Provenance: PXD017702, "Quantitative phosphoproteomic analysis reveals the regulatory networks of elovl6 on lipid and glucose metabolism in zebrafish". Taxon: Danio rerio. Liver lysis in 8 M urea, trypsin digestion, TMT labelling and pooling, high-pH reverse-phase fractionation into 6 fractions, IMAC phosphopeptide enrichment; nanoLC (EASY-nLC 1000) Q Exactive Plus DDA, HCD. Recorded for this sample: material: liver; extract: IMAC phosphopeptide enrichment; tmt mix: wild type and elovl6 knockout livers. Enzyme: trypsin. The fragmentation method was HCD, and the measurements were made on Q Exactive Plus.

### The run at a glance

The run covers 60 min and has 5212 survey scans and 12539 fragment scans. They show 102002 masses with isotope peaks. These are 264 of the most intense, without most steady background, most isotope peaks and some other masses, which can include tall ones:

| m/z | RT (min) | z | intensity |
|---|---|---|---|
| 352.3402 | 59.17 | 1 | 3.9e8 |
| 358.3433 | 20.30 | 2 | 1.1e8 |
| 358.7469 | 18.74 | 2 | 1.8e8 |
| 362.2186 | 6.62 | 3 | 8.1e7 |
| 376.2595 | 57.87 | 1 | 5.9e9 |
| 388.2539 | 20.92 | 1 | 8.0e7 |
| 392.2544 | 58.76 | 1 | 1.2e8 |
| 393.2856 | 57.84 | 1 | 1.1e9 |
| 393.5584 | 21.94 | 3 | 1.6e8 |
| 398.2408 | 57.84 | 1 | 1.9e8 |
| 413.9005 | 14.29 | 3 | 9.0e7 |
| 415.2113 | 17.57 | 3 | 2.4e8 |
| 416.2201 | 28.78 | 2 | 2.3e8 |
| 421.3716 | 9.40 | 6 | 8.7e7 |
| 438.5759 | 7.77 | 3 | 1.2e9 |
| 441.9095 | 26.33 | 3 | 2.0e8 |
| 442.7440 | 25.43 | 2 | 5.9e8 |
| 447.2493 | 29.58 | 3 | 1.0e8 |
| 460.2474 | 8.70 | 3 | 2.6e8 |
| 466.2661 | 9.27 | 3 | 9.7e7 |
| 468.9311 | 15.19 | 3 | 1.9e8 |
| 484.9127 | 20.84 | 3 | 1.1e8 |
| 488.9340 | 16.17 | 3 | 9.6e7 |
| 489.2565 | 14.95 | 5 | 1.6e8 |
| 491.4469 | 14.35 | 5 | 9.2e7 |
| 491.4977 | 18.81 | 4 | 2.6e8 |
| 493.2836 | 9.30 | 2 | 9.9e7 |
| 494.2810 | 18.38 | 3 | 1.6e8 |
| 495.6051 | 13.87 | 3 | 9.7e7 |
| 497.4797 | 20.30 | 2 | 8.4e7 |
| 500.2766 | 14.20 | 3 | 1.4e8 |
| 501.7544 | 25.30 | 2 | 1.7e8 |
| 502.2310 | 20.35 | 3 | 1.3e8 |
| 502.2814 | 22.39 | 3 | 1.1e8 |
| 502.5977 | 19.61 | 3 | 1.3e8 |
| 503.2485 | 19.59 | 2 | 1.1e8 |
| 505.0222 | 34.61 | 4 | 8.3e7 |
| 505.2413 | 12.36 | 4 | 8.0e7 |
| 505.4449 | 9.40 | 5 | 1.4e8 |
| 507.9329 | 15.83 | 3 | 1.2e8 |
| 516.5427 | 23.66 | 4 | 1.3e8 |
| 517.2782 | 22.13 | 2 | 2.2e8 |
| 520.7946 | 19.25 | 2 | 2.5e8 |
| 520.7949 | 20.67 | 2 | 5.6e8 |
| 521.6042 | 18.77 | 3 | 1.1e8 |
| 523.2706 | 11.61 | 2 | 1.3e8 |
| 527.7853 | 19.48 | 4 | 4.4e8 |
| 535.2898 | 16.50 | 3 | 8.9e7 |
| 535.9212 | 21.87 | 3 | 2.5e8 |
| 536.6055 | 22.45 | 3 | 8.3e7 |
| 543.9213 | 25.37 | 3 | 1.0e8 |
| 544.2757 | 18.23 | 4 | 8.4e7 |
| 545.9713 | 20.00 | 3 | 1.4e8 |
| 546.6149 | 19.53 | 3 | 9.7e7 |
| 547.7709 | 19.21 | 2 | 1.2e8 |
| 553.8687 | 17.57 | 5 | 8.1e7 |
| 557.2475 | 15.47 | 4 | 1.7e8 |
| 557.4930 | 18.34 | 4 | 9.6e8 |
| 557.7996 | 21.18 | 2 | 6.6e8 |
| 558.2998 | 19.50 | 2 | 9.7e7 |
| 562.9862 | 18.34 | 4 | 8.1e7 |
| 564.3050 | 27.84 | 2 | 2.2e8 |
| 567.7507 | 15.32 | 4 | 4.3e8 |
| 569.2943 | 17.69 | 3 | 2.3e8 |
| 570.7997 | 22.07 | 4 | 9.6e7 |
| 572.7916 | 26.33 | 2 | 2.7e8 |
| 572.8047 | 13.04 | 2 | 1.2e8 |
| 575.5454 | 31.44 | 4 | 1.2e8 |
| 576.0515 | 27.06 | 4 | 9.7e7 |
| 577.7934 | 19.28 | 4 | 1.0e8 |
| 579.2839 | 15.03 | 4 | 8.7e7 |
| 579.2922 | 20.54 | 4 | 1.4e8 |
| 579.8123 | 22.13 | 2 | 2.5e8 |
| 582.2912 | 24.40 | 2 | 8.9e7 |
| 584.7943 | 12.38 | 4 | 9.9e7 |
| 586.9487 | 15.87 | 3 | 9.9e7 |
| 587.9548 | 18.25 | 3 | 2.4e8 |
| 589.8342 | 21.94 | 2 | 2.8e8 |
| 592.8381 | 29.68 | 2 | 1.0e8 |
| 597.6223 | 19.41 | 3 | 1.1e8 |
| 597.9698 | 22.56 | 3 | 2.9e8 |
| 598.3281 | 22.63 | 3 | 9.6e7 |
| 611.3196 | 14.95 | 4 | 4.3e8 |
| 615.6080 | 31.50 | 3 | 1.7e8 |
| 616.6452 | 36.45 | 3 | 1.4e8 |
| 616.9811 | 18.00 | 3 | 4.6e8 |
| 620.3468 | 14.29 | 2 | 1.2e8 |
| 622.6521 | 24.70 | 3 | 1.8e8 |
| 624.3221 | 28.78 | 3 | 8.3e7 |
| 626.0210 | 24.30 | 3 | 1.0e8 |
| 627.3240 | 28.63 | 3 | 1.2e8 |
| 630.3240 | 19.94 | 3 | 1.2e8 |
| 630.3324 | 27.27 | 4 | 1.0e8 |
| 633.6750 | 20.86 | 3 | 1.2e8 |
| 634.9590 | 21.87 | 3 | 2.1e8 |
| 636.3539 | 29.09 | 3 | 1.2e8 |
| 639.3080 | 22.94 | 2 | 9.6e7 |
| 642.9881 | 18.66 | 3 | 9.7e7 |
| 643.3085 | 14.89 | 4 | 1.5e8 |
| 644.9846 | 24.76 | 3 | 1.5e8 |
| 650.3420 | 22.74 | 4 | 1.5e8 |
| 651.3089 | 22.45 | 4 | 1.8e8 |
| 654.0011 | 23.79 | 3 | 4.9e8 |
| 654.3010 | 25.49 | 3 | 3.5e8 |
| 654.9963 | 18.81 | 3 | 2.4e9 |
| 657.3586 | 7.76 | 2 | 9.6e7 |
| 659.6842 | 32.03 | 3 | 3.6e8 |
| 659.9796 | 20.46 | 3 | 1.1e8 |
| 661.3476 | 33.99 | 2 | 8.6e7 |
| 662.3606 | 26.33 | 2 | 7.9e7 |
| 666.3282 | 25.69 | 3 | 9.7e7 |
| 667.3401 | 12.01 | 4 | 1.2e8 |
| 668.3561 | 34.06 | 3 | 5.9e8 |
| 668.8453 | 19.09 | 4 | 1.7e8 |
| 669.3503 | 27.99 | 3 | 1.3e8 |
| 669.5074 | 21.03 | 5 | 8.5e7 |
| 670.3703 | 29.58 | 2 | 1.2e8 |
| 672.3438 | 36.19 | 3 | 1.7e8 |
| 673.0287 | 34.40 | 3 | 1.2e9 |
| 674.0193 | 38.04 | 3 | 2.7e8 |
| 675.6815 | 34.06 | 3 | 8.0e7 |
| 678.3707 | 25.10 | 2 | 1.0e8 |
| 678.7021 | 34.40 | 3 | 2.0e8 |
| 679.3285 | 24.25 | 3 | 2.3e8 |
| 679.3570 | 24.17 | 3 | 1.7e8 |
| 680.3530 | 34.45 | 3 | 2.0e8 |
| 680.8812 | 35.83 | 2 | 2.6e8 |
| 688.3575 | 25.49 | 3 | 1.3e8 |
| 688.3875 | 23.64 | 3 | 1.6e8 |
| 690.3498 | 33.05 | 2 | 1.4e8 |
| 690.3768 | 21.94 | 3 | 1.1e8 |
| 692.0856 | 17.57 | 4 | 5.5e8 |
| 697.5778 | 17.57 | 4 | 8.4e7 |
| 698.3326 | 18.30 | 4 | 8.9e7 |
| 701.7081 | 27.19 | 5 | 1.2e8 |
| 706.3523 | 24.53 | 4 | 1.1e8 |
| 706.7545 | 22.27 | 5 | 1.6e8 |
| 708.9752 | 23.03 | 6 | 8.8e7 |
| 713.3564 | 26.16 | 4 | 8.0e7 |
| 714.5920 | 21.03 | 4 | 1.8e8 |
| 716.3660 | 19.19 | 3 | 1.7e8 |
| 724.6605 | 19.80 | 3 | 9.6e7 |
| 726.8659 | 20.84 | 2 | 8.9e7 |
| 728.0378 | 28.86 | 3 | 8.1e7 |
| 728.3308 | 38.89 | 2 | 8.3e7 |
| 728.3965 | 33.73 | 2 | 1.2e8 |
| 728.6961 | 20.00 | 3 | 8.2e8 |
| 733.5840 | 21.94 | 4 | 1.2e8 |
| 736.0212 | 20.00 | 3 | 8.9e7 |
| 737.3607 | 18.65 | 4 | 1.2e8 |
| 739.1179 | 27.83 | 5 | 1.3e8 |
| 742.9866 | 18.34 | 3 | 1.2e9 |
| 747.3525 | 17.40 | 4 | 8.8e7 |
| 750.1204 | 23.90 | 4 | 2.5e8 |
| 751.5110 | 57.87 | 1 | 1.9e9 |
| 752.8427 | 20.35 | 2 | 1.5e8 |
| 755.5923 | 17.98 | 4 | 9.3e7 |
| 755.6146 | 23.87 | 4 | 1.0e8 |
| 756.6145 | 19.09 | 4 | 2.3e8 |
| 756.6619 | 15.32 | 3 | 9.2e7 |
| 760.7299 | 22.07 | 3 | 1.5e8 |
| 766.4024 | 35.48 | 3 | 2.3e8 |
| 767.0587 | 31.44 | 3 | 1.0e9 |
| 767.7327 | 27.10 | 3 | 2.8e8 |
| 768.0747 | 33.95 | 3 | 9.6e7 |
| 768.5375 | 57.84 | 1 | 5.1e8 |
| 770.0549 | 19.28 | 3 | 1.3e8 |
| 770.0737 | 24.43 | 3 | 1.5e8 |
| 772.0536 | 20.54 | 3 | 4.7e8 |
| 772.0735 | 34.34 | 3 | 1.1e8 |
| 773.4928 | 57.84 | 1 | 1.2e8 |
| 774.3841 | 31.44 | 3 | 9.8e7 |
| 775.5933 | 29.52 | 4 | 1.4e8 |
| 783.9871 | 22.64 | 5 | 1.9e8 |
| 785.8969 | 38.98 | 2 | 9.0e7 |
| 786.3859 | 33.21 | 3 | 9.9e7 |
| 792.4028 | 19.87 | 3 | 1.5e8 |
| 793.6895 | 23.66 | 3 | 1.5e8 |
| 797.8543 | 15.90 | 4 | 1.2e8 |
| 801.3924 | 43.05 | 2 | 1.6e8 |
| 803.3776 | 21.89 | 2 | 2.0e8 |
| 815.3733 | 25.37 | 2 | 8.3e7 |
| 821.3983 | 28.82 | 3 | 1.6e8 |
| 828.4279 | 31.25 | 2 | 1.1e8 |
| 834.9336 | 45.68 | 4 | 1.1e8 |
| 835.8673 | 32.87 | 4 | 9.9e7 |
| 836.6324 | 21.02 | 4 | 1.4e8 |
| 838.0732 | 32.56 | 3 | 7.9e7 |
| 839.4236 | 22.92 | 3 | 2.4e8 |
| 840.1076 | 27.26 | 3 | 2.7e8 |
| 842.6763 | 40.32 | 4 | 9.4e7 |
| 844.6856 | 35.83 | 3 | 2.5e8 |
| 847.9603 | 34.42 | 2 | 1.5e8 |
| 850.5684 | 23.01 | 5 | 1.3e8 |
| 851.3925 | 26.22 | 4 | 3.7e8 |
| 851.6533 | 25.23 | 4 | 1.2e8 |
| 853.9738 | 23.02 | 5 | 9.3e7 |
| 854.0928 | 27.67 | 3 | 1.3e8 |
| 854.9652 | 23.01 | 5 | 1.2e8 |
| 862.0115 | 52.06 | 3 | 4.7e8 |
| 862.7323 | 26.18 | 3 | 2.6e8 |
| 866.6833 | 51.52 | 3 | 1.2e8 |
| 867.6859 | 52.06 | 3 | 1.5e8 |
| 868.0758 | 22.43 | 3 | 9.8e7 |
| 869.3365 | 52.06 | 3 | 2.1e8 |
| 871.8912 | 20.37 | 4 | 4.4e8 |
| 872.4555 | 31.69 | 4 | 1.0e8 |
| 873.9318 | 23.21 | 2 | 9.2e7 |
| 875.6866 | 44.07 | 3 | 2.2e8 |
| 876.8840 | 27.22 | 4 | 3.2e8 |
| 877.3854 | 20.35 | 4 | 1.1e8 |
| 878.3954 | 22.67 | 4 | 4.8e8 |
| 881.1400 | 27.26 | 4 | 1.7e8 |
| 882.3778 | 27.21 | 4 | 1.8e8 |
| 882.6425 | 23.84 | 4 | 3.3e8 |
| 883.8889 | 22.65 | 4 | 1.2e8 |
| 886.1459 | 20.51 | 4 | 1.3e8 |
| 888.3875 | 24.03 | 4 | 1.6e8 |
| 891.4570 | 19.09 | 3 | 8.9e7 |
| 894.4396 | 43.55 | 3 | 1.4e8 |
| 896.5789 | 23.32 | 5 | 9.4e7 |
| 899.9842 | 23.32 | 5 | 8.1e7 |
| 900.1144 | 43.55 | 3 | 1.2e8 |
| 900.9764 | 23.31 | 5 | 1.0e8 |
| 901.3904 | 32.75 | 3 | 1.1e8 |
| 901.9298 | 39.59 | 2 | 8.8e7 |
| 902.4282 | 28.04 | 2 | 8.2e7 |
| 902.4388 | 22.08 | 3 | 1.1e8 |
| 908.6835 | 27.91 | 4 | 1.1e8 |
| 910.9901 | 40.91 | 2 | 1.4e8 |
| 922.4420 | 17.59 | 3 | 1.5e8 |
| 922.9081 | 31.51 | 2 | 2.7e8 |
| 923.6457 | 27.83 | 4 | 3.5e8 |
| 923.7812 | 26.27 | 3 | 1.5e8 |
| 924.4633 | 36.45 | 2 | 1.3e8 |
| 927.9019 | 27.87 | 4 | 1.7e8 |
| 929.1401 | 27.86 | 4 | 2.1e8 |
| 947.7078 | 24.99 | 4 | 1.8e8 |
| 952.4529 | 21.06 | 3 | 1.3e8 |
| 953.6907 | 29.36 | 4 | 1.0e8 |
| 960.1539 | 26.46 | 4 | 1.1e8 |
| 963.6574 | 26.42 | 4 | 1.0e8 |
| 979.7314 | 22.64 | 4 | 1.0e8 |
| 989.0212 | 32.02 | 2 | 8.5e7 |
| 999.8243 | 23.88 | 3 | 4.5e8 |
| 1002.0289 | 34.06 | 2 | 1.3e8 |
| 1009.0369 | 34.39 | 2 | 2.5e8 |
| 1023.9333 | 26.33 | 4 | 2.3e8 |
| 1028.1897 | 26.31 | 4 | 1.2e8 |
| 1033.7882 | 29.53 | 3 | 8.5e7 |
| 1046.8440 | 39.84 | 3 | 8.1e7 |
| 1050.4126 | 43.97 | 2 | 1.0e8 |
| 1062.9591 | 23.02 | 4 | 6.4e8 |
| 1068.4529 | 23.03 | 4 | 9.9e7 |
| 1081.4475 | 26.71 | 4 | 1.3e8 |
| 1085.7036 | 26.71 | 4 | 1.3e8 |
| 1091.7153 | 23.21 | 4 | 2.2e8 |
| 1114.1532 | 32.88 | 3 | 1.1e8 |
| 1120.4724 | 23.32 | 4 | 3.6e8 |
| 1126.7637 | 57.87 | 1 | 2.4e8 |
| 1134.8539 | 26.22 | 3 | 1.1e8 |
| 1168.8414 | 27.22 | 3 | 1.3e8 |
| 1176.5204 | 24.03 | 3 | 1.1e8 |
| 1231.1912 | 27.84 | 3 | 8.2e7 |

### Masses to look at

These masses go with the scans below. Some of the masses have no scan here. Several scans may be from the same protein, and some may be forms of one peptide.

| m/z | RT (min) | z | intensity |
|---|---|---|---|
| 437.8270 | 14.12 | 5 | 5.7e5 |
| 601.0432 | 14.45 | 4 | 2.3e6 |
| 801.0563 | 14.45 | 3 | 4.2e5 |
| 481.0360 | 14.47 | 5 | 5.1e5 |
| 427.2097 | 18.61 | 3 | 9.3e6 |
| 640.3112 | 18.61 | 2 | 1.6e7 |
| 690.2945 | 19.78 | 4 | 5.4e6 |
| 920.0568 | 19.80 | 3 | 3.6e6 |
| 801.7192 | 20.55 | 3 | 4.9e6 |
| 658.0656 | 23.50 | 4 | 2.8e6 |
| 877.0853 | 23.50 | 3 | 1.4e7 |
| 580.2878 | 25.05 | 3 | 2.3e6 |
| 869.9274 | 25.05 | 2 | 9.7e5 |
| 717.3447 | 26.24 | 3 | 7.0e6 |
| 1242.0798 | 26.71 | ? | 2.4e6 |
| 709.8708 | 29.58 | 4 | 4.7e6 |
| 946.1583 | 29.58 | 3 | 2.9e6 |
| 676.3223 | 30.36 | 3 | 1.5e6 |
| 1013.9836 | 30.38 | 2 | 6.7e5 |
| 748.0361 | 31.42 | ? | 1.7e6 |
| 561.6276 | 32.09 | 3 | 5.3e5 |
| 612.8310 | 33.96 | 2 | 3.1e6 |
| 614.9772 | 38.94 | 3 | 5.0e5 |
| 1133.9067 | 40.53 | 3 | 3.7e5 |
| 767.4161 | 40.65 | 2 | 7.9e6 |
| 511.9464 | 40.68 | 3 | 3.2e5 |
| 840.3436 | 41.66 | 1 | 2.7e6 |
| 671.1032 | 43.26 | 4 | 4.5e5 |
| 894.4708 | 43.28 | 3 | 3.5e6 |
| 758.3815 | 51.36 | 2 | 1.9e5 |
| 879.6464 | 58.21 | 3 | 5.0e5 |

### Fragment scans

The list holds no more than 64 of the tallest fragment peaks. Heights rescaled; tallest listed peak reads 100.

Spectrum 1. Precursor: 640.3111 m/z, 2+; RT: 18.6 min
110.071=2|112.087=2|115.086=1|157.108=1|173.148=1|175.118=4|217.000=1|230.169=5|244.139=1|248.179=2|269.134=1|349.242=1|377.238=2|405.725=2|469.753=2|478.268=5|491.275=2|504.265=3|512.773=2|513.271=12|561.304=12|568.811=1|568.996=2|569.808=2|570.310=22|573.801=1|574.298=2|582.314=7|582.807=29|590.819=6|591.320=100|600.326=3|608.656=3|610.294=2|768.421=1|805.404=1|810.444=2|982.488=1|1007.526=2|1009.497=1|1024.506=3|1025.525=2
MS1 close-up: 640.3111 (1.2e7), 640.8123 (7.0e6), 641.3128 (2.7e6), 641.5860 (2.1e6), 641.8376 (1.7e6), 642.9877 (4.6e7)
Peptide call: (tmt)-FGGYRQS(ph)R
Posterior probability: 0.99
Protein: Serine/arginine-rich splicing factor 5 (srsf5a, Q6TGT9)
Fragment matches: 175.118 is y1 | 377.238 is b1 | 491.275 is b3 | 810.444 is b5 | 405.725 is b5++ | 469.753 is b6++ | 157.108 is y1-H2O | 244.139 is y2-H3PO4 | 805.404 is y7-H3PO4 | 1007.526 is b7-H3PO4 | 504.265 is b7-H3PO4++ | 349.242 is a1 | 591.320 is p-H3PO4++ | 112.087 is imm R-NH3 | 230.169 is tag ion

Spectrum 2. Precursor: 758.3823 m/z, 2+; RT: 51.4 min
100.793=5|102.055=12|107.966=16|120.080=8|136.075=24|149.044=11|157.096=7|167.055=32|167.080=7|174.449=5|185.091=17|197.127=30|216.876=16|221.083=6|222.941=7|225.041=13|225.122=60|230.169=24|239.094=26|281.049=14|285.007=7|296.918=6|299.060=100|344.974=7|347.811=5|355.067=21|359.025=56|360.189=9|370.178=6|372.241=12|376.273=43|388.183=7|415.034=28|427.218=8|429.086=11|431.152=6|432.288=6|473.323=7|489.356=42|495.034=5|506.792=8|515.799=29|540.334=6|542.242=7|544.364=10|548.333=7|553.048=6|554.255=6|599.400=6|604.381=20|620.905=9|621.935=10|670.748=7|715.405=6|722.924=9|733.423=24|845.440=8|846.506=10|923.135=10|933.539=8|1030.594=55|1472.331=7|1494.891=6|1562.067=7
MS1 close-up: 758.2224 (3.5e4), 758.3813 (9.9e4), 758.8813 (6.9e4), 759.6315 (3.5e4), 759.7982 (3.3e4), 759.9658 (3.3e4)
Peptide call: (ac)-S(ph)LYPSLEDLK(tmt)
Posterior probability: 0.99
Protein: Sdcbp protein (sdcbp2, Q803J6)
Fragment matches: 376.273 is y1 | 489.356 is y2 | 604.381 is y3 | 733.423 is y4 | 846.506 is y5 | 933.539 is y6 | 1030.594 is y7 | 515.799 is y7++ | 506.792 is y7-H2O++ | 225.122 is b2-H3PO4 | 388.183 is b3-H3PO4 | 427.218 is internal-PSLE | 542.242 is internal-PSLED | 102.055 is imm E | 136.075 is imm Y | 230.169 is tag ion

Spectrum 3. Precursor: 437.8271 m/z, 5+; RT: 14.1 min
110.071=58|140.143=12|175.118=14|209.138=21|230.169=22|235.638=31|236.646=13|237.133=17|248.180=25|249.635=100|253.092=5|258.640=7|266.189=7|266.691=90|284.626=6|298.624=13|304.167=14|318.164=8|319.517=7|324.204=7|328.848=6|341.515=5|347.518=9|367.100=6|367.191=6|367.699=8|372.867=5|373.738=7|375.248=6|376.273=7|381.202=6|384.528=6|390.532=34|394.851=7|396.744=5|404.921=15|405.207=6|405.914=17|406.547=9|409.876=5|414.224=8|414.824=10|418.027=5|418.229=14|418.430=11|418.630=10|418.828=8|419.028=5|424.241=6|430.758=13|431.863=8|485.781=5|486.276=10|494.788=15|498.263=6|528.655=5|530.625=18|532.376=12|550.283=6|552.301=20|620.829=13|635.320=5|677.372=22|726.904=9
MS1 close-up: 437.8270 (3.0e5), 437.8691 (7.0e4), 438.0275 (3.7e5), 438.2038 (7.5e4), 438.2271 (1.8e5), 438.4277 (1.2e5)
Peptide call: none found

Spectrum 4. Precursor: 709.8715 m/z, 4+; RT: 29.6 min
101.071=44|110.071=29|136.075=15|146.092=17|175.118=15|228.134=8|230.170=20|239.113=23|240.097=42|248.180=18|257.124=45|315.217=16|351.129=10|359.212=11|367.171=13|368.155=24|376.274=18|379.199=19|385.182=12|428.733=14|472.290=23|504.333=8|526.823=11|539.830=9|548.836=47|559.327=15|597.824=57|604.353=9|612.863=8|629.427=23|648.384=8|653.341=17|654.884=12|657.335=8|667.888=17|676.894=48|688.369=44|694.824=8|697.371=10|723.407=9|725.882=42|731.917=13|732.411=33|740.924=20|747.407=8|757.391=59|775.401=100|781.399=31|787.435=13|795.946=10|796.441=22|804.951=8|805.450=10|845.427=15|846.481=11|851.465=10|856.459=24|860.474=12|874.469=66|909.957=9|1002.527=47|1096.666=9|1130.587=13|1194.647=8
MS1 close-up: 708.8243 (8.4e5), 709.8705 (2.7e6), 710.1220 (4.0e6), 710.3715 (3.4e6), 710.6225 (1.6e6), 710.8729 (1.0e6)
Peptide call: (tmt)-ELSESVQQQQGAQPSLTS(ph)PK(tmt)R
Posterior probability: 0.65
Lower-ranked matches: (tmt)-ELSESVQQQQGAQPS(ph)LTSPK(tmt)R, 0.20; (tmt)-ELSESVQQQQGAQPSLT(ph)SPK(tmt)R, 0.15
The fragments leave the site open.
Protein: MYND-type zinc finger-containing chromatin reader ZMYND8 isoform X1 (zmynd8, A0AB32U2N5)
Fragment matches for the leading candidate: 175.118 is y1 | 629.427 is y3 | 315.217 is y3++ | 1194.647 is y8 | 597.824 is y8++ | 697.371 is y10++ | 725.882 is y11++ | 359.212 is b1 | 559.327 is b3 | 688.369 is b4 | 775.401 is b5 | 874.469 is b6 | 1002.527 is b7 | 1130.587 is b8 | 1096.666 is y8-H3PO4 | 548.836 is y8-H3PO4++ | 612.863 is y9-H3PO4++ | 653.341 is y9-NH3++ | 648.384 is y10-H3PO4++ | 676.894 is y11-H3PO4++ | 740.924 is y12-H3PO4++ | 781.399 is y12-NH3++ | 804.951 is y13-H3PO4++ | 845.427 is y13-NH3++ | 757.391 is b5-H2O | 856.459 is b6-H2O | 747.407 is a5 | 228.134 is internal-VQ | 257.124 is internal-QQ | 385.182 is internal-QQQ | 101.071 is imm Q | 230.170 is tag ion | 805.450 is y13-H3PO4++ M+1

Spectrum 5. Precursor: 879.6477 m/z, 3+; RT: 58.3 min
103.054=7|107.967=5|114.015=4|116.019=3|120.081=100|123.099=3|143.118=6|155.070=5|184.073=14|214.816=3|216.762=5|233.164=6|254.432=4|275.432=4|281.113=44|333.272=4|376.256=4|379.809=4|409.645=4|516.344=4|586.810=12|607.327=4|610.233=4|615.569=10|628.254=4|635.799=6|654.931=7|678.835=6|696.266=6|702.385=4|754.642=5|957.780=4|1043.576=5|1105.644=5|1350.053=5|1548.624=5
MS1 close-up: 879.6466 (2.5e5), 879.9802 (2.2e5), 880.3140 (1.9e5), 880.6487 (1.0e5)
Peptide call: unidentified

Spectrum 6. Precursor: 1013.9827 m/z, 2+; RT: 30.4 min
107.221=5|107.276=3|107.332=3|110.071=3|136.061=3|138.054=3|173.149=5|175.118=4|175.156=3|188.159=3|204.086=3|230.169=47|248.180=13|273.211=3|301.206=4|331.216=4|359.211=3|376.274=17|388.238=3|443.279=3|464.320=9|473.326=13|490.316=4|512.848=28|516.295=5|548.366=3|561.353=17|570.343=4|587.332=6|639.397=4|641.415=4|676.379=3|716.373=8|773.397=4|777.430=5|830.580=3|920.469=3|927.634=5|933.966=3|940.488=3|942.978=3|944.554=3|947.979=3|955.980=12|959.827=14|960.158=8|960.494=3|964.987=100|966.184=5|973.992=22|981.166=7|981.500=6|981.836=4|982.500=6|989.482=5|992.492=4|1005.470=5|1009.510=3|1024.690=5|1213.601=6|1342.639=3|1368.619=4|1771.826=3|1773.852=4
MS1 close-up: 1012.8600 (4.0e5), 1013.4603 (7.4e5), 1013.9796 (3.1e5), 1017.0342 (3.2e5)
Peptide call: (tmt)-TGQAEGFS(ph)YTDANK(tmt)
Posterior probability: 0.99
Protein: Cytochrome c (cyc, Q6IQM2)
Fragment matches: 376.274 is y1 | 490.316 is y2 | 561.353 is y3 | 676.379 is y4 | 777.430 is y5 | 940.488 is y6 | 331.216 is b1 | 388.238 is b2 | 516.295 is b3 | 587.332 is b4 | 716.373 is b5 | 773.397 is b6 | 920.469 is b7 | 1009.510 is y7-H3PO4 | 1213.601 is y9-H3PO4 | 1342.639 is y10-H3PO4 | 989.482 is b8-H3PO4 | 1368.619 is b11-H3PO4 | 964.987 is p-H3PO4++ | 1005.470 is p-NH3++ | 230.169 is tag ion

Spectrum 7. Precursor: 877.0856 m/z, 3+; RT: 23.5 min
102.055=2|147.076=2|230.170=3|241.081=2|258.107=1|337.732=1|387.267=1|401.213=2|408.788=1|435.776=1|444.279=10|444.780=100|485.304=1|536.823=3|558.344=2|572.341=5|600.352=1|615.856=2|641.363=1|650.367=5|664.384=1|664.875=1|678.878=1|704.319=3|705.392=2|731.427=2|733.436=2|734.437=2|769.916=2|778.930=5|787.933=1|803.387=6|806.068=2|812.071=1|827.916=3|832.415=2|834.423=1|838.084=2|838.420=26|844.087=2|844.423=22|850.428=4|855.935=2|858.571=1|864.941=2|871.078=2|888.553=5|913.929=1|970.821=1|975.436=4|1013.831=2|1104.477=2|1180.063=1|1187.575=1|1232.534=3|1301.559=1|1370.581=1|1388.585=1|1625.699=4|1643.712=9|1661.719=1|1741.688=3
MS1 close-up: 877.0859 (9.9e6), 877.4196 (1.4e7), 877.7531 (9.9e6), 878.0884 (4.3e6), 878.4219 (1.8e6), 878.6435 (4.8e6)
Peptide call: (tmt)-SK(tmt)VDPSASS(ph)GAEGDVSSEREP
Posterior probability: 0.90
Lower-ranked matches: (tmt)-SK(tmt)VDPSAS(ph)SGAEGDVSSEREP, 0.05
The fragments leave the site open.
Protein: D-aminoacyl-tRNA deacylase 1 (dtd1, F1QGC8)
Fragment matches for the leading candidate: 401.213 is y3 | 704.319 is y6 | 803.387 is y7 | 975.436 is y9 | 1104.477 is y10 | 1232.534 is y12 | 1741.688 is y17 | 337.732 is b2++ | 387.267 is b3++ | 888.553 is b4 | 444.780 is b4++ | 536.823 is b6++ | 572.341 is b7++ | 615.856 is b8++ | 913.929 is b14++ | 1301.559 is y13-H3PO4 | 1388.585 is y14-H3PO4 | 1643.712 is y17-H3PO4 | 435.776 is b4-H2O++ | 650.367 is b9-H3PO4++ | 678.878 is b10-H3PO4++ | 864.941 is b14-H3PO4++ | 844.423 is p-H3PO4+++ | 871.078 is p-H2O+++ | 258.107 is internal-GAE | 102.055 is imm E | 230.170 is tag ion

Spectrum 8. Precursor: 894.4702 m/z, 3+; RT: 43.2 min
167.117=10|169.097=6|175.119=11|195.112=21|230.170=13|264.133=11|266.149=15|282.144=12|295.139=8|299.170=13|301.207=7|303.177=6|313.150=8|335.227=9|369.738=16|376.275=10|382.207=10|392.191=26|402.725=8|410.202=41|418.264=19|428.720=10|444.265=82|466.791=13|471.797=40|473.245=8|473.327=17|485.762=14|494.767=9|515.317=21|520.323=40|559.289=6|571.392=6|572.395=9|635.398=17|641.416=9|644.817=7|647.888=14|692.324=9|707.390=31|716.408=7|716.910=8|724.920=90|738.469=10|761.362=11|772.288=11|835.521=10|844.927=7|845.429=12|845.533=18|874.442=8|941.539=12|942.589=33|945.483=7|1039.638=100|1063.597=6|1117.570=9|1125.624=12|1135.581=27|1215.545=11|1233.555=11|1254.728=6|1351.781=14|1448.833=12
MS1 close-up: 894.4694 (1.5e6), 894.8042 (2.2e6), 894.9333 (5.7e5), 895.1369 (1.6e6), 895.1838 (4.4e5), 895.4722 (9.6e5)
Peptide call: (tmt)-VDPPS(ph)PTTEPPSQPPPLPLHIR
Posterior probability: 0.90
Protein: Phosphatase and actin regulator 4 (phactr4a, A0AB13A991)
Fragment matches: 175.119 is y1 | 635.398 is y5 | 845.533 is y7 | 942.589 is y8 | 471.797 is y8++ | 1039.638 is y9 | 520.323 is y9++ | 1254.728 is y11 | 1351.781 is y12 | 1448.833 is y13 | 724.920 is y13++ | 444.265 is b2 | 1233.555 is b9 | 716.408 is y13-NH3++ | 707.390 is b5-H3PO4 | 1135.581 is b9-H3PO4 | 1215.545 is b9-H2O | 167.117 is internal-PP-CO | 195.112 is internal-PP | 264.133 is internal-PPS-H2O | 282.144 is internal-PPS | 295.139 is internal-PSQ-H2O | 313.150 is internal-PSQ | 410.202 is internal-PPSQ | 230.170 is tag ion | 716.910 is y13-NH3++ M+1

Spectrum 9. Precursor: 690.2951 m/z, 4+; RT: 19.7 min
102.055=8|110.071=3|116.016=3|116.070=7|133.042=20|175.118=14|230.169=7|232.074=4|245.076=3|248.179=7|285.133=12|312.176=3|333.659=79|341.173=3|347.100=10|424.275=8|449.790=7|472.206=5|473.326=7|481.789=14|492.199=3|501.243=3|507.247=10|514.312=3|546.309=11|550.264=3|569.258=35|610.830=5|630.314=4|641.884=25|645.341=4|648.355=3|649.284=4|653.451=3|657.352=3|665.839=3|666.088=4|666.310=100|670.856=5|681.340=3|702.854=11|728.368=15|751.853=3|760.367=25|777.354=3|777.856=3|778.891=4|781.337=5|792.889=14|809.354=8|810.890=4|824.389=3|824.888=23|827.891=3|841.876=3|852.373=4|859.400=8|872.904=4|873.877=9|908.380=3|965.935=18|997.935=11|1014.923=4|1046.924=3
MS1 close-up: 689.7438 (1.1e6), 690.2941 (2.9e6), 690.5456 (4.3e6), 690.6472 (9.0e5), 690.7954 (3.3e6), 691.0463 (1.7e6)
Peptide call: (tmt)-M(ox)IK(tmt)DEES(ph)DDEC(cam)ADPPC(cam)HR
Posterior probability: 0.99
Protein: Transcription factor 20 (tcf20, A0AC58IZX6)
Fragment matches: 175.118 is y1 | 312.176 is y2 | 472.206 is y3 | 569.258 is y4 | 285.133 is y4++ | 666.310 is y5 | 333.659 is y5++ | 781.337 is y6 | 852.373 is y7 | 424.275 is b3++ | 481.789 is b4++ | 546.309 is b5++ | 610.830 is b6++ | 809.354 is b9++ | 873.877 is b10++ | 1046.924 is b13++ | 649.284 is y5-NH3 | 645.341 is b7-H3PO4++ | 702.854 is b8-H3PO4++ | 760.367 is b9-H3PO4++ | 824.888 is b10-H3PO4++ | 997.935 is b13-H3PO4++ | 232.074 is internal-C(cam)A | 245.076 is internal-DE | 347.100 is internal-C(cam)AD | 492.199 is internal-PPC(cam)H | 102.055 is imm E | 110.071 is imm H | 133.042 is imm C(cam) | 230.169 is tag ion

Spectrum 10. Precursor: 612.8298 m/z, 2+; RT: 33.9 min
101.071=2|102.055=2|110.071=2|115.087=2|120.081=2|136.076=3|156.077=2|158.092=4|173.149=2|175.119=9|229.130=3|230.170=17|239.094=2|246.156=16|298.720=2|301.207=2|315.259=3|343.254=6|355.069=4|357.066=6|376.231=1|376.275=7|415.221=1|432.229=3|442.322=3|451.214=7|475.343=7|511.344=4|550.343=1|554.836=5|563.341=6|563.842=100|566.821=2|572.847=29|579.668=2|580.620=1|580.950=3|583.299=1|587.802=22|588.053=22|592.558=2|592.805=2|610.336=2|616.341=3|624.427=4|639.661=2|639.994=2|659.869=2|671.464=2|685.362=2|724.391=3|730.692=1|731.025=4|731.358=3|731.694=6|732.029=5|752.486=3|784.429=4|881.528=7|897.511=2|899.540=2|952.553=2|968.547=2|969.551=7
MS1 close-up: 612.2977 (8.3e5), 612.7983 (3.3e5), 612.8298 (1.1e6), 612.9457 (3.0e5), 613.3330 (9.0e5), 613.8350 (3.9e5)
Peptide call: (tmt)-LVS(ph)LQEAR
Posterior probability: 0.99
Protein: Rho GTPase-activating protein 32 isoform X6 (arhgap33, A0AC58HLD3)
Fragment matches: 175.119 is y1 | 246.156 is y2 | 616.341 is y5 | 343.254 is b1 | 442.322 is b2 | 158.092 is y1-NH3 | 229.130 is y2-NH3 | 685.362 is y6-H3PO4 | 784.429 is y7-H3PO4 | 511.344 is b3-H3PO4 | 624.427 is b4-H3PO4 | 752.486 is b5-H3PO4 | 881.528 is b6-H3PO4 | 315.259 is a1 | 563.842 is p-H3PO4++ | 101.071 is imm Q | 102.055 is imm E | 230.170 is tag ion

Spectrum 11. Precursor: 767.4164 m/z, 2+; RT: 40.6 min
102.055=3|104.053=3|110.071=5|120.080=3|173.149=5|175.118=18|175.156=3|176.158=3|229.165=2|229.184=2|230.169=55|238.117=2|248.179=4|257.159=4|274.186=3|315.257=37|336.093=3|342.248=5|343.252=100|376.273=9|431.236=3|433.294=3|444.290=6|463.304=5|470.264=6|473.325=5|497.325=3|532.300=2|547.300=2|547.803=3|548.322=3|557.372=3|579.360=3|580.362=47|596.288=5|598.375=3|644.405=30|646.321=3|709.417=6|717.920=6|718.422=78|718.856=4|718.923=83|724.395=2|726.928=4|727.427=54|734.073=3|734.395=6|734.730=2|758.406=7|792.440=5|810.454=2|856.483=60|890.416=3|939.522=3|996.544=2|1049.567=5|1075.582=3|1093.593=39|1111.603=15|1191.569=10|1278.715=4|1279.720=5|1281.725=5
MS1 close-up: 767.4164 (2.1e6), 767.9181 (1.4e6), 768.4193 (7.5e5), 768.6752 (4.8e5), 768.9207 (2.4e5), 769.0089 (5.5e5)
Peptide call: (tmt)-LPGT(ph)PDSIAVVR
Posterior probability: 0.99
Protein: 28S ribosomal protein S36, mitochondrial (kgd4, A8WHV7)
Fragment matches: 175.118 is y1 | 274.186 is y2 | 444.290 is y4 | 557.372 is y5 | 644.405 is y6 | 856.483 is y8 | 1191.569 is y11 | 596.288 is y11++ | 343.252 is b1 | 497.325 is b3 | 890.416 is b6 | 257.159 is y2-NH3 | 939.522 is y9-H3PO4 | 470.264 is y9-H3PO4++ | 996.544 is y10-H3PO4 | 1093.593 is y11-H3PO4 | 547.300 is y11-H3PO4++ | 580.362 is b4-H3PO4 | 792.440 is b6-H3PO4 | 315.257 is a1 | 718.422 is p-H3PO4++ | 758.406 is p-H2O++ | 336.093 is internal-PGT(ph) | 230.169 is tag ion | 547.803 is y11-H3PO4++ M+1 | 718.923 is p-H3PO4++ M+1

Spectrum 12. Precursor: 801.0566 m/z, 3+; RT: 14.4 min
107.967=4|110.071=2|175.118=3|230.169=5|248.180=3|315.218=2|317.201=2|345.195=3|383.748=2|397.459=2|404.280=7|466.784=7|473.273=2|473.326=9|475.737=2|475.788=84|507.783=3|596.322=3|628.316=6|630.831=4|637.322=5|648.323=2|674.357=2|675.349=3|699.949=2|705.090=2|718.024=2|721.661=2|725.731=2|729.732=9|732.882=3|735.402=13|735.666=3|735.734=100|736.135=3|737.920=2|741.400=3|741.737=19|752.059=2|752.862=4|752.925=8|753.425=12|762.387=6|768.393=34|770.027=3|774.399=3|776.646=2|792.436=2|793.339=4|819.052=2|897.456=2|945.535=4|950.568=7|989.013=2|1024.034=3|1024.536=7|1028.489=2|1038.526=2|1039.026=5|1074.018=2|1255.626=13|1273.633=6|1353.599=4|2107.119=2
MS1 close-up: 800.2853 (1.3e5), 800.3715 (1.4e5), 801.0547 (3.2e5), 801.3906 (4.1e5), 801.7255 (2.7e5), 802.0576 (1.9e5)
Peptide call: (tmt)-DQK(tmt)DS(ph)GS(ph)DPSHRPK(tmt)
Posterior probability: 0.85
Lower-ranked matches: (tmt)-DQK(tmt)DS(ph)GSDPS(ph)HRPK(tmt), 0.10
The fragments leave the site open.
Protein: Histone acetyltransferase (kat7b, Q7ZW29)
Fragment matches for the leading candidate: 473.326 is y2 | 315.218 is y3++ | 383.748 is y4++ | 950.568 is y6 | 475.788 is y6++ | 345.195 is b1 | 945.535 is b4 | 473.273 is b4++ | 466.784 is y6-H2O++ | 596.322 is y9-H3PO4++ | 507.783 is b5-H3PO4++ | 1353.599 is b8-H3PO4 | 317.201 is a1 | 768.393 is p-H3PO4+++ | 110.071 is imm H | 230.169 is tag ion

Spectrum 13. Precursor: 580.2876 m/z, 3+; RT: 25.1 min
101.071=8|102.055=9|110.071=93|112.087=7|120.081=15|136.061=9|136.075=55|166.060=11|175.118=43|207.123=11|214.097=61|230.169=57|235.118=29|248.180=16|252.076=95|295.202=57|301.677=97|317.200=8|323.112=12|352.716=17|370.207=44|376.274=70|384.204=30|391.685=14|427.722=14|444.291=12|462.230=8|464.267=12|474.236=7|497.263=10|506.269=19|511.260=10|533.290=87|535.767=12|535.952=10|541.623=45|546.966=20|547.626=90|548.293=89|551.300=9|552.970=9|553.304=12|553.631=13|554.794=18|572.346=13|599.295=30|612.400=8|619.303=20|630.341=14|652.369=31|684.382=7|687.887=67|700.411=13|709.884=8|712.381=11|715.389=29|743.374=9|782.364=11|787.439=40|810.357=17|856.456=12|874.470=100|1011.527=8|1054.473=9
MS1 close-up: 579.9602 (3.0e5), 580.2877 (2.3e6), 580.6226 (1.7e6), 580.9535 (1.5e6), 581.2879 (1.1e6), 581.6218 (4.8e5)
Peptide call: (tmt)-SFS(ph)PHSSQQGVLR
Posterior probability: 0.98
Protein: Zinc phosphodiesterase ELAC protein 2 (elac2, F1QHE2)
Fragment matches: 175.118 is y1 | 444.291 is y4 | 572.346 is y5 | 700.411 is y6 | 787.439 is y7 | 874.470 is y8 | 1011.527 is y9 | 506.269 is y9++ | 554.794 is y10++ | 317.200 is b1 | 464.267 is b2 | 856.456 is y8-H2O | 497.263 is y9-H2O++ | 533.290 is b3-H3PO4 | 630.341 is b4-H3PO4 | 384.204 is b5-H3PO4++ | 427.722 is b6-H3PO4++ | 599.295 is b9-H3PO4++ | 547.626 is p-H3PO4+++ | 101.071 is imm Q | 110.071 is imm H | 112.087 is imm R-NH3 | 120.081 is imm F | 230.169 is tag ion

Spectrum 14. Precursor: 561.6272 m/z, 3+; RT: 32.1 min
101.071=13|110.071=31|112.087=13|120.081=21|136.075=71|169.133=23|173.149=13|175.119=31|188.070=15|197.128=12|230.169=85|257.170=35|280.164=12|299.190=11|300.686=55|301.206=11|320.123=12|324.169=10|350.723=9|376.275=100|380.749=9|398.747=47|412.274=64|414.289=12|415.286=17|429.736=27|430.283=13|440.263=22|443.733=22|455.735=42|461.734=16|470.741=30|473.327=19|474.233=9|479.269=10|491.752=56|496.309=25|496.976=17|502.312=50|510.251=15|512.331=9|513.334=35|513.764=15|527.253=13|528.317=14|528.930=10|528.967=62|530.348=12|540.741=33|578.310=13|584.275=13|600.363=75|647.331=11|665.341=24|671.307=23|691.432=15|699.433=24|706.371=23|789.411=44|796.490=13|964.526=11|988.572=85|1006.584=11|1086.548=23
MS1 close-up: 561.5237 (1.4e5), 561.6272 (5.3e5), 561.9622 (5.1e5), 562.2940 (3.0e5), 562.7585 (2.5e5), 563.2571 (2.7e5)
Peptide call: (tmt)-S(ph)LPVT(ph)PVSHK(tmt)
Posterior probability: 0.99
Protein: AMP deaminase (ampd2a, A0A8M1REB8)
Fragment matches: 376.275 is y1 | 513.334 is y2 | 257.170 is y2++ | 600.363 is y3 | 300.686 is y3++ | 699.433 is y4 | 796.490 is y5 | 398.747 is y5++ | 510.251 is b2 | 706.371 is b4 | 496.309 is y2-NH3 | 440.263 is y6-H3PO4++ | 578.310 is y8-H2O++ | 412.274 is b2-H3PO4 | 789.411 is b5-H3PO4 | 528.967 is p-H3PO4+++ | 110.071 is imm H | 230.169 is tag ion

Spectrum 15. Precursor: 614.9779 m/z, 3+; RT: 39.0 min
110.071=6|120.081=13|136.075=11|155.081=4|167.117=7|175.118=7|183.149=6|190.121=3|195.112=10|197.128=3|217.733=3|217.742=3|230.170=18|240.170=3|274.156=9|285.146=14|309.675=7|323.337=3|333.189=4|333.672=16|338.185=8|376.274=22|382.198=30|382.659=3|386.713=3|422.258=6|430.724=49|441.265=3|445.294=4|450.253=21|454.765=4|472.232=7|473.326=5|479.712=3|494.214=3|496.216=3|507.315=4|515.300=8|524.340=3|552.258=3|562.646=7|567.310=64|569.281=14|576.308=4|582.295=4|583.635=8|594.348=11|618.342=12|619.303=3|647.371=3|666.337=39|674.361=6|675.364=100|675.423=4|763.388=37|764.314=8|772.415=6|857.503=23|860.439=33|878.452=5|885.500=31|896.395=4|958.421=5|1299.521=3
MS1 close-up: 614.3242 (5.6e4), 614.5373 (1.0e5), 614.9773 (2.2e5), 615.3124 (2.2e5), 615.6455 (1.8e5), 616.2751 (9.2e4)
Peptide call: (tmt)-GYPAGPLPPPPPMS(ph)R
Posterior probability: 0.99
Protein: RNA binding motif protein 4.2 (rbm4.2, Q803F7)
Fragment matches: 175.118 is y1 | 764.314 is y6 | 382.659 is y6++ | 958.421 is y8 | 479.712 is y8++ | 450.253 is b2 | 618.342 is b4 | 675.364 is b5 | 772.415 is b6 | 885.500 is b7 | 472.232 is y4-H3PO4 | 569.281 is y5-H3PO4 | 285.146 is y5-H3PO4++ | 666.337 is y6-H3PO4 | 333.672 is y6-H3PO4++ | 763.388 is y7-H3PO4 | 382.198 is y7-H3PO4++ | 860.439 is y8-H3PO4 | 430.724 is y8-H3PO4++ | 422.258 is a2 | 647.371 is a5 | 857.503 is a7 | 155.081 is internal-GP | 167.117 is internal-PP-CO | 195.112 is internal-PP | 136.075 is imm Y | 230.170 is tag ion

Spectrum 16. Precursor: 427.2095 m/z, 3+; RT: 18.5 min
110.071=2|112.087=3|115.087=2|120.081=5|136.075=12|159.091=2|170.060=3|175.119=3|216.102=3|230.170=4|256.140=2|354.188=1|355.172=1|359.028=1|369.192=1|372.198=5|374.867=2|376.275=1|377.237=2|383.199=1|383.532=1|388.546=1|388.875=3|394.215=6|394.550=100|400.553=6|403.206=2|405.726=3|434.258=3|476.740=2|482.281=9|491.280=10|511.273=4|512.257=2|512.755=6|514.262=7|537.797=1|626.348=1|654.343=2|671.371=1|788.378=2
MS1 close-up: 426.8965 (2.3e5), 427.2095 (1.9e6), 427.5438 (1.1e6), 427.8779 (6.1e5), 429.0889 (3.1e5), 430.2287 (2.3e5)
Same neutral mass as scan 1, in a different charge state and at about the same time. Shared peaks include scan 1's b1, b3, b5++ and y1.
Peptide call: (tmt)-FGGYRQS(ph)R
Posterior probability: 0.99
Protein: Serine/arginine-rich splicing factor 5 (srsf5a, Q6TGT9)
Fragment matches: 175.119 is y1 | 377.237 is b1 | 434.258 is b2 | 491.280 is b3 | 654.343 is b4 | 405.726 is b5++ | 372.198 is y3-H3PO4 | 403.206 is y7-H3PO4++ | 626.348 is a4 | 394.550 is p-H3PO4+++ | 112.087 is imm R-NH3 | 120.081 is imm F | 136.075 is imm Y | 230.170 is tag ion

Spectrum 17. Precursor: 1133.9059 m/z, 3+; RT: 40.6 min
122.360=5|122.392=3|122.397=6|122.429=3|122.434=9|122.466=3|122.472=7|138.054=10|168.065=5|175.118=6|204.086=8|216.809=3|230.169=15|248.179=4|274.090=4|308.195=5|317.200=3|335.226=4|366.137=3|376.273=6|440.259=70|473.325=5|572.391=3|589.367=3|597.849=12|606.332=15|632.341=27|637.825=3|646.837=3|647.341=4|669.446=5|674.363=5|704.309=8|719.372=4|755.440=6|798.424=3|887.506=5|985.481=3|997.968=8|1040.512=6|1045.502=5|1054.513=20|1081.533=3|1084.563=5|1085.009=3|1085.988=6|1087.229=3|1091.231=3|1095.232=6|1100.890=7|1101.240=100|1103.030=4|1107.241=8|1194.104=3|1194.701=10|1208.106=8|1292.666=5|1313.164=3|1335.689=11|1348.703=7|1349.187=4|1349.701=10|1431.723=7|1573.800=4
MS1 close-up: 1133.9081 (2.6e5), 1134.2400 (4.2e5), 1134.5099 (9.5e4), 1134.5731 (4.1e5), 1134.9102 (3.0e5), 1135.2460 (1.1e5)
Peptide call: (tmt)-STVDSPSQSRPSSSSSTSLPPLPLAPS(ph)PPAR
Posterior probability: 0.90
Protein: Activating transcription factor 7-interacting protein 1 (atf7ip, A0JME2)
Fragment matches: 175.118 is y1 | 440.259 is y4 | 704.309 is y6 | 985.481 is y9 | 1292.666 is y12 | 646.837 is y12++ | 317.200 is b1 | 632.341 is b4 | 719.372 is b5 | 637.825 is b10++ | 997.968 is b18++ | 1054.513 is b19++ | 1103.030 is b20++ | 1208.106 is b22++ | 1313.164 is b24++ | 1348.703 is b25++ | 606.332 is y6-H3PO4 | 887.506 is y9-H3PO4 | 1081.533 is y10-NH3 | 1194.701 is y12-H3PO4 | 597.849 is y12-H3PO4++ | 1335.689 is y27-H3PO4++ | 1045.502 is b19-H2O++ | 1431.723 is b27-H3PO4++ | 1101.240 is p-H3PO4+++ | 308.195 is internal-LPP | 589.367 is internal-PPLPLA | 230.169 is tag ion | 647.341 is y12++ M+1

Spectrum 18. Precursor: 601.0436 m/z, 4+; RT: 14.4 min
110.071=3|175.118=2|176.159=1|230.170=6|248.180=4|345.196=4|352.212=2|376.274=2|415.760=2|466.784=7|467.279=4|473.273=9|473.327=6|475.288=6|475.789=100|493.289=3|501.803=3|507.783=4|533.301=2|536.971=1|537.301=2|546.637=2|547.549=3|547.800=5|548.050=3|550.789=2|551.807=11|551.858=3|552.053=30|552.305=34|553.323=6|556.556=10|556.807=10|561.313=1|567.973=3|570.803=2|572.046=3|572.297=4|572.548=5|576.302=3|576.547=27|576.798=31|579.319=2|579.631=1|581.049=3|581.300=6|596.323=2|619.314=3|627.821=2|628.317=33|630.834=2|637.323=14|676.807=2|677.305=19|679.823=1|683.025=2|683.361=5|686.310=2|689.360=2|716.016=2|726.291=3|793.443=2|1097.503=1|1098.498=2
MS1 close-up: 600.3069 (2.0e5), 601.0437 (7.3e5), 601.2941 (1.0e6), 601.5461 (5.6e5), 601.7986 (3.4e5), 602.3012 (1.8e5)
The same neutral mass as scan 12, in a different charge state and at about the same time. Shared peaks include that scan's b1, b4++, y2 and y6++.
Peptide call: (tmt)-DQK(tmt)DS(ph)GS(ph)DPSHRPK(tmt)
Posterior probability: 0.98
Protein: Histone acetyltransferase (kat7b, Q7ZW29)
Fragment matches: 376.274 is y1 | 473.327 is y2 | 475.789 is y6++ | 533.301 is y7++ | 345.196 is b1 | 415.760 is b3++ | 473.273 is b4++ | 726.291 is b8++ | 466.784 is y6-H2O++ | 467.279 is y6-NH3++ | 596.323 is y9-H3PO4++ | 679.823 is y10-H3PO4++ | 507.783 is b5-H3PO4++ | 677.305 is b8-H3PO4++ | 576.547 is p-H3PO4++++ | 110.071 is imm H | 230.170 is tag ion | 576.798 is p-H3PO4++++ M+1

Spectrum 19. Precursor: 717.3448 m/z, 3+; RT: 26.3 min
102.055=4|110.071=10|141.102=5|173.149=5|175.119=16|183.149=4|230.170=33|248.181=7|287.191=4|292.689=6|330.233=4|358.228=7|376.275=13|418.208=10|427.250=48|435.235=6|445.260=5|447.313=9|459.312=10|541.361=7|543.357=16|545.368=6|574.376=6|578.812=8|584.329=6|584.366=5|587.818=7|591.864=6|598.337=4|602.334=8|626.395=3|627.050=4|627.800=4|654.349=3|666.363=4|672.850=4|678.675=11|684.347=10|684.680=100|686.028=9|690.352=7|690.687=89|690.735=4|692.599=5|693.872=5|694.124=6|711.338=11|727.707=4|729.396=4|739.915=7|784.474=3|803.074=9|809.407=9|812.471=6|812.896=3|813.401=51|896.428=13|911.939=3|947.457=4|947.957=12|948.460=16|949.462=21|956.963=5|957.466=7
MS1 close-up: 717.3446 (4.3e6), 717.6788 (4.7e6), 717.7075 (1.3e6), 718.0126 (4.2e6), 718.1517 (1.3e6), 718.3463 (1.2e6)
Peptide call: (tmt)-GAS(ph)PC(cam)K(tmt)DSTLC(cam)PYR
Posterior probability: 0.99
Protein: Histone-lysine N-methyltransferase KMT5B (kmt5b, Q5U3H2)
Fragment matches: 175.119 is y1 | 435.235 is y3 | 896.428 is y7 | 813.401 is y11++ | 287.191 is b1 | 358.228 is b2 | 627.800 is b7++ | 418.208 is y3-NH3 | 427.250 is b3-H3PO4 | 578.812 is b7-H3PO4++ | 672.850 is b9-H3PO4++ | 729.396 is b10-H3PO4++ | 330.233 is a2 | 684.680 is p-H3PO4+++ | 711.338 is p-H2O+++ | 230.170 is tag ion

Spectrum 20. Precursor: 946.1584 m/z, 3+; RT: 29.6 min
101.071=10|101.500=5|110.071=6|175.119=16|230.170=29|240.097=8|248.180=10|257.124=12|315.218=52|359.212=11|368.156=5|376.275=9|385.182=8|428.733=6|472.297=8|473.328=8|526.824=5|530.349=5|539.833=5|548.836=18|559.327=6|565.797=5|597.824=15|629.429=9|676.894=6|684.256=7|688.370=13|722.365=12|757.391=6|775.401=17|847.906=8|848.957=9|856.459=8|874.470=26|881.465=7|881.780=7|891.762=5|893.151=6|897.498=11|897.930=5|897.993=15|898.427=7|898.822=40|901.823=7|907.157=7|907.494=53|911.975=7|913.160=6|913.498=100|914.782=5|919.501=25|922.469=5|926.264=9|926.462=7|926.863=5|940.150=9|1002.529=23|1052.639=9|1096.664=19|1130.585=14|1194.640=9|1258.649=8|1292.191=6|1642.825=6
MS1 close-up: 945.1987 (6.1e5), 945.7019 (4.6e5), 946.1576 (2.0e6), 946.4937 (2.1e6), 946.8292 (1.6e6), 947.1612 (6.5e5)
Peptide call: (tmt)-ELSESVQQQQGAQPSLTS(ph)PK(tmt)R
Posterior probability: 0.80
Lower-ranked matches: (tmt)-ELSESVQQQQGAQPS(ph)LTSPK(tmt)R, 0.10; (tmt)-ELSESVQQQQGAQPSLT(ph)SPK(tmt)R, 0.05
The fragments leave the site open.
Protein: MYND-type zinc finger-containing chromatin reader ZMYND8 isoform X1 (zmynd8, A0AB32U2N5)
Fragment matches for the leading candidate: 175.119 is y1 | 629.429 is y3 | 315.218 is y3++ | 1194.640 is y8 | 597.824 is y8++ | 359.212 is b1 | 472.297 is b2 | 559.327 is b3 | 688.370 is b4 | 775.401 is b5 | 874.470 is b6 | 1002.529 is b7 | 1130.585 is b8 | 1258.649 is b9 | 1642.825 is b13 | 1096.664 is y8-H3PO4 | 548.836 is y8-H3PO4++ | 676.894 is y11-H3PO4++ | 757.391 is b5-H2O | 856.459 is b6-H2O | 913.498 is p-H3PO4+++ | 940.150 is p-H2O+++ | 257.124 is internal-QQ | 385.182 is internal-QQQ | 101.071 is imm Q | 230.170 is tag ion

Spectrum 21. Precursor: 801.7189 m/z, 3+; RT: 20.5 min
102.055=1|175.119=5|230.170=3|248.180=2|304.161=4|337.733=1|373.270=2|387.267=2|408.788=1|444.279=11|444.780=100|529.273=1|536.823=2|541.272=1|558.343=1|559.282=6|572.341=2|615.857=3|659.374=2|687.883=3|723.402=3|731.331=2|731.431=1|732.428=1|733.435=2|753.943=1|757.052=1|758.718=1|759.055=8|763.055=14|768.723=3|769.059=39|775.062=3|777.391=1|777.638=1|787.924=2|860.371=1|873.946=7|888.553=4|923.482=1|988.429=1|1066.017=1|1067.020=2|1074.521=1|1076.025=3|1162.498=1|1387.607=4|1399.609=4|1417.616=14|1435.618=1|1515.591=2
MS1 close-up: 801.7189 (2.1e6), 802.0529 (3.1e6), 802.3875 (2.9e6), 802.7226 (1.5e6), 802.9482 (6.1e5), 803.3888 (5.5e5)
Relative to scan 7, this peptide measures about 226.10 Da lighter. Recurring here: that scan's b2++, b3++, b4, b4++, b6++, b7++ and b8++. Shifted by that mass: that scan's y3 to 175.119 (y1 here), y17 to 1515.591 (y15 here).
Peptide call: (tmt)-SK(tmt)VDPSASSGAEGDVSS(ph)ER
Posterior probability: 0.60
Lower-ranked matches: (tmt)-SK(tmt)VDPSASSGAEGDVS(ph)SER, 0.40
The fragments leave the site open.
Protein: D-aminoacyl-tRNA deacylase 1 (dtd1, F1QGC8)
Fragment matches for the leading candidate: 175.119 is y1 | 304.161 is y2 | 1515.591 is y15 | 337.733 is b2++ | 387.267 is b3++ | 888.553 is b4 | 444.780 is b4++ | 536.823 is b6++ | 572.341 is b7++ | 615.857 is b8++ | 659.374 is b9++ | 687.883 is b10++ | 723.402 is b11++ | 787.924 is b12++ | 873.946 is b14++ | 923.482 is b15++ | 559.282 is y5-H3PO4 | 731.331 is y7-H3PO4 | 860.371 is y8-H3PO4 | 988.429 is y10-H3PO4 | 1162.498 is y12-H3PO4 | 1417.616 is y15-H3PO4 | 769.059 is p-H3PO4+++ | 102.055 is imm E | 230.170 is tag ion

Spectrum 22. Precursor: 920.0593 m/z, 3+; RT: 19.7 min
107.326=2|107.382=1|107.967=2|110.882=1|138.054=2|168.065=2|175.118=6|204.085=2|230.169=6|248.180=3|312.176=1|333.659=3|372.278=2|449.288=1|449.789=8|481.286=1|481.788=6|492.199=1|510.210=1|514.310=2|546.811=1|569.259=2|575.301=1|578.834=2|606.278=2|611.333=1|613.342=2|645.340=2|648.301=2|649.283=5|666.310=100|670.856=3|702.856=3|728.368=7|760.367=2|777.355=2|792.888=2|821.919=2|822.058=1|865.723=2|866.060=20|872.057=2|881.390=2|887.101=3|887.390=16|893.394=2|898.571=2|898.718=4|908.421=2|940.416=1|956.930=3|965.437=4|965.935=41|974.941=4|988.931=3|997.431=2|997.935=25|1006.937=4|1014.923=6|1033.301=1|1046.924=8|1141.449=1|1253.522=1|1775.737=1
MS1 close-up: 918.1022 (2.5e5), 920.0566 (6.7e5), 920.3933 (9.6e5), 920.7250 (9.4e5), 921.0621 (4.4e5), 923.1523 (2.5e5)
The same neutral mass as scan 9, at another charge and at about the same time. Recurring here: scan 9's b4++, b13++, y1, y2, y4, y5 and y5++.
Peptide call: (tmt)-M(ox)IK(tmt)DEES(ph)DDEC(cam)ADPPC(cam)HR
Posterior probability: 0.99
Protein: Transcription factor 20 (tcf20, A0AC58IZX6)
Fragment matches: 175.118 is y1 | 312.176 is y2 | 569.259 is y4 | 666.310 is y5 | 333.659 is y5++ | 1141.449 is y9 | 481.788 is b4++ | 1046.924 is b13++ | 649.283 is y5-NH3 | 898.571 is b4-CH4SO | 645.340 is b7-H3PO4++ | 702.856 is b8-H3PO4++ | 760.367 is b9-H3PO4++ | 940.416 is b12-H3PO4++ | 997.935 is b13-H3PO4++ | 887.390 is p-H3PO4+++ | 898.718 is p-CH4SO+++ | 492.199 is internal-PPC(cam)H | 230.169 is tag ion

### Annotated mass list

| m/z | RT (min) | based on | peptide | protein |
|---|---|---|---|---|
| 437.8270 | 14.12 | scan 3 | unlabelled | - |
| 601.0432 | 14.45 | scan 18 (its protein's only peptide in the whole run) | (tmt)-DQK(tmt)DS(ph)GS(ph)DPSHRPK(tmt) | kat7b (rests on one peptide) |
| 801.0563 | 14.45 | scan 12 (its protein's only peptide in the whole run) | (tmt)-DQK(tmt)DS(ph)GS(ph)DPSHRPK(tmt) (site uncertain) | kat7b (rests on one peptide) |
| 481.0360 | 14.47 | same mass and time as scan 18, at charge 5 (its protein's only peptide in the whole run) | (tmt)-DQK(tmt)DS(ph)GS(ph)DPSHRPK(tmt) | kat7b (rests on one peptide) |
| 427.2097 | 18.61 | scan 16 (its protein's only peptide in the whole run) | (tmt)-FGGYRQS(ph)R | srsf5a (rests on one peptide) |
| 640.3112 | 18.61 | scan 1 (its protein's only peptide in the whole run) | (tmt)-FGGYRQS(ph)R | srsf5a (rests on one peptide) |
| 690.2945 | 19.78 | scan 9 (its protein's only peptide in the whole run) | (tmt)-M(ox)IK(tmt)DEES(ph)DDEC(cam)ADPPC(cam)HR | tcf20 (rests on one peptide) |
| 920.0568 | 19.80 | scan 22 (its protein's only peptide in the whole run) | (tmt)-M(ox)IK(tmt)DEES(ph)DDEC(cam)ADPPC(cam)HR | tcf20 (rests on one peptide) |
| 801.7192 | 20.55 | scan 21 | (tmt)-SK(tmt)VDPSASSGAEGDVSS(ph)ER (site uncertain) | dtd1 |
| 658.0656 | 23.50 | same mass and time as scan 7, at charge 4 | (tmt)-SK(tmt)VDPSASS(ph)GAEGDVSSEREP (site uncertain) | dtd1 |
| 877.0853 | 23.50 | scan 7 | (tmt)-SK(tmt)VDPSASS(ph)GAEGDVSSEREP (site uncertain) | dtd1 |
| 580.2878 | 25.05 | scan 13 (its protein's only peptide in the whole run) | (tmt)-SFS(ph)PHSSQQGVLR | elac2 (rests on one peptide) |
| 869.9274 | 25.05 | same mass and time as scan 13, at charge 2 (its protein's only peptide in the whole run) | (tmt)-SFS(ph)PHSSQQGVLR | elac2 (rests on one peptide) |
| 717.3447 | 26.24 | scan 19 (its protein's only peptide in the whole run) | (tmt)-GAS(ph)PC(cam)K(tmt)DSTLC(cam)PYR | kmt5b (rests on one peptide) |
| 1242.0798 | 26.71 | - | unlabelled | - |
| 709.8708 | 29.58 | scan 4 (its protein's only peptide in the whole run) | (tmt)-ELSESVQQQQGAQPSLTS(ph)PK(tmt)R (site uncertain) | zmynd8 (rests on one peptide) |
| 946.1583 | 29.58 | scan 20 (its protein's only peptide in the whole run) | (tmt)-ELSESVQQQQGAQPSLTS(ph)PK(tmt)R (site uncertain) | zmynd8 (rests on one peptide) |
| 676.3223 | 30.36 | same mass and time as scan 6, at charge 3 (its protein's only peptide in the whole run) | (tmt)-TGQAEGFS(ph)YTDANK(tmt) | cyc (rests on one peptide) |
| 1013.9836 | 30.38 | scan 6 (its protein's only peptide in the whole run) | (tmt)-TGQAEGFS(ph)YTDANK(tmt) | cyc (rests on one peptide) |
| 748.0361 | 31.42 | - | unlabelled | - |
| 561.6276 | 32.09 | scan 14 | (tmt)-S(ph)LPVT(ph)PVSHK(tmt) | ampd2a |
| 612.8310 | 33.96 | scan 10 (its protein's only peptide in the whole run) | (tmt)-LVS(ph)LQEAR | arhgap33 (rests on one peptide) |
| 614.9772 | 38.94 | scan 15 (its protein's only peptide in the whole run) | (tmt)-GYPAGPLPPPPPMS(ph)R | rbm4.2 (rests on one peptide) |
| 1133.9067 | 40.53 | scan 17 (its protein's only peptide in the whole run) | (tmt)-STVDSPSQSRPSSSSSTSLPPLPLAPS(ph)PPAR | atf7ip (rests on one peptide) |
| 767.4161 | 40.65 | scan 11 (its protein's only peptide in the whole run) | (tmt)-LPGT(ph)PDSIAVVR | kgd4 (rests on one peptide) |
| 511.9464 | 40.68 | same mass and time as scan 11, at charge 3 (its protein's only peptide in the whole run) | (tmt)-LPGT(ph)PDSIAVVR | kgd4 (rests on one peptide) |
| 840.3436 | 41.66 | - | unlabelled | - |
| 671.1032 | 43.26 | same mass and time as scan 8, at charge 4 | (tmt)-VDPPS(ph)PTTEPPSQPPPLPLHIR | phactr4a |
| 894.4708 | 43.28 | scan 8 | (tmt)-VDPPS(ph)PTTEPPSQPPPLPLHIR | phactr4a |
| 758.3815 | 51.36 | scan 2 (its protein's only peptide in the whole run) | (ac)-S(ph)LYPSLEDLK(tmt) | sdcbp2 (rests on one peptide) |
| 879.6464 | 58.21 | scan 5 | unlabelled | - |

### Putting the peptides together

- Scans 7 and 21: 2 peptides of D-aminoacyl-tRNA deacylase 1 (dtd1, F1QGC8). These scans cover residues 187-207 of its 207 residues.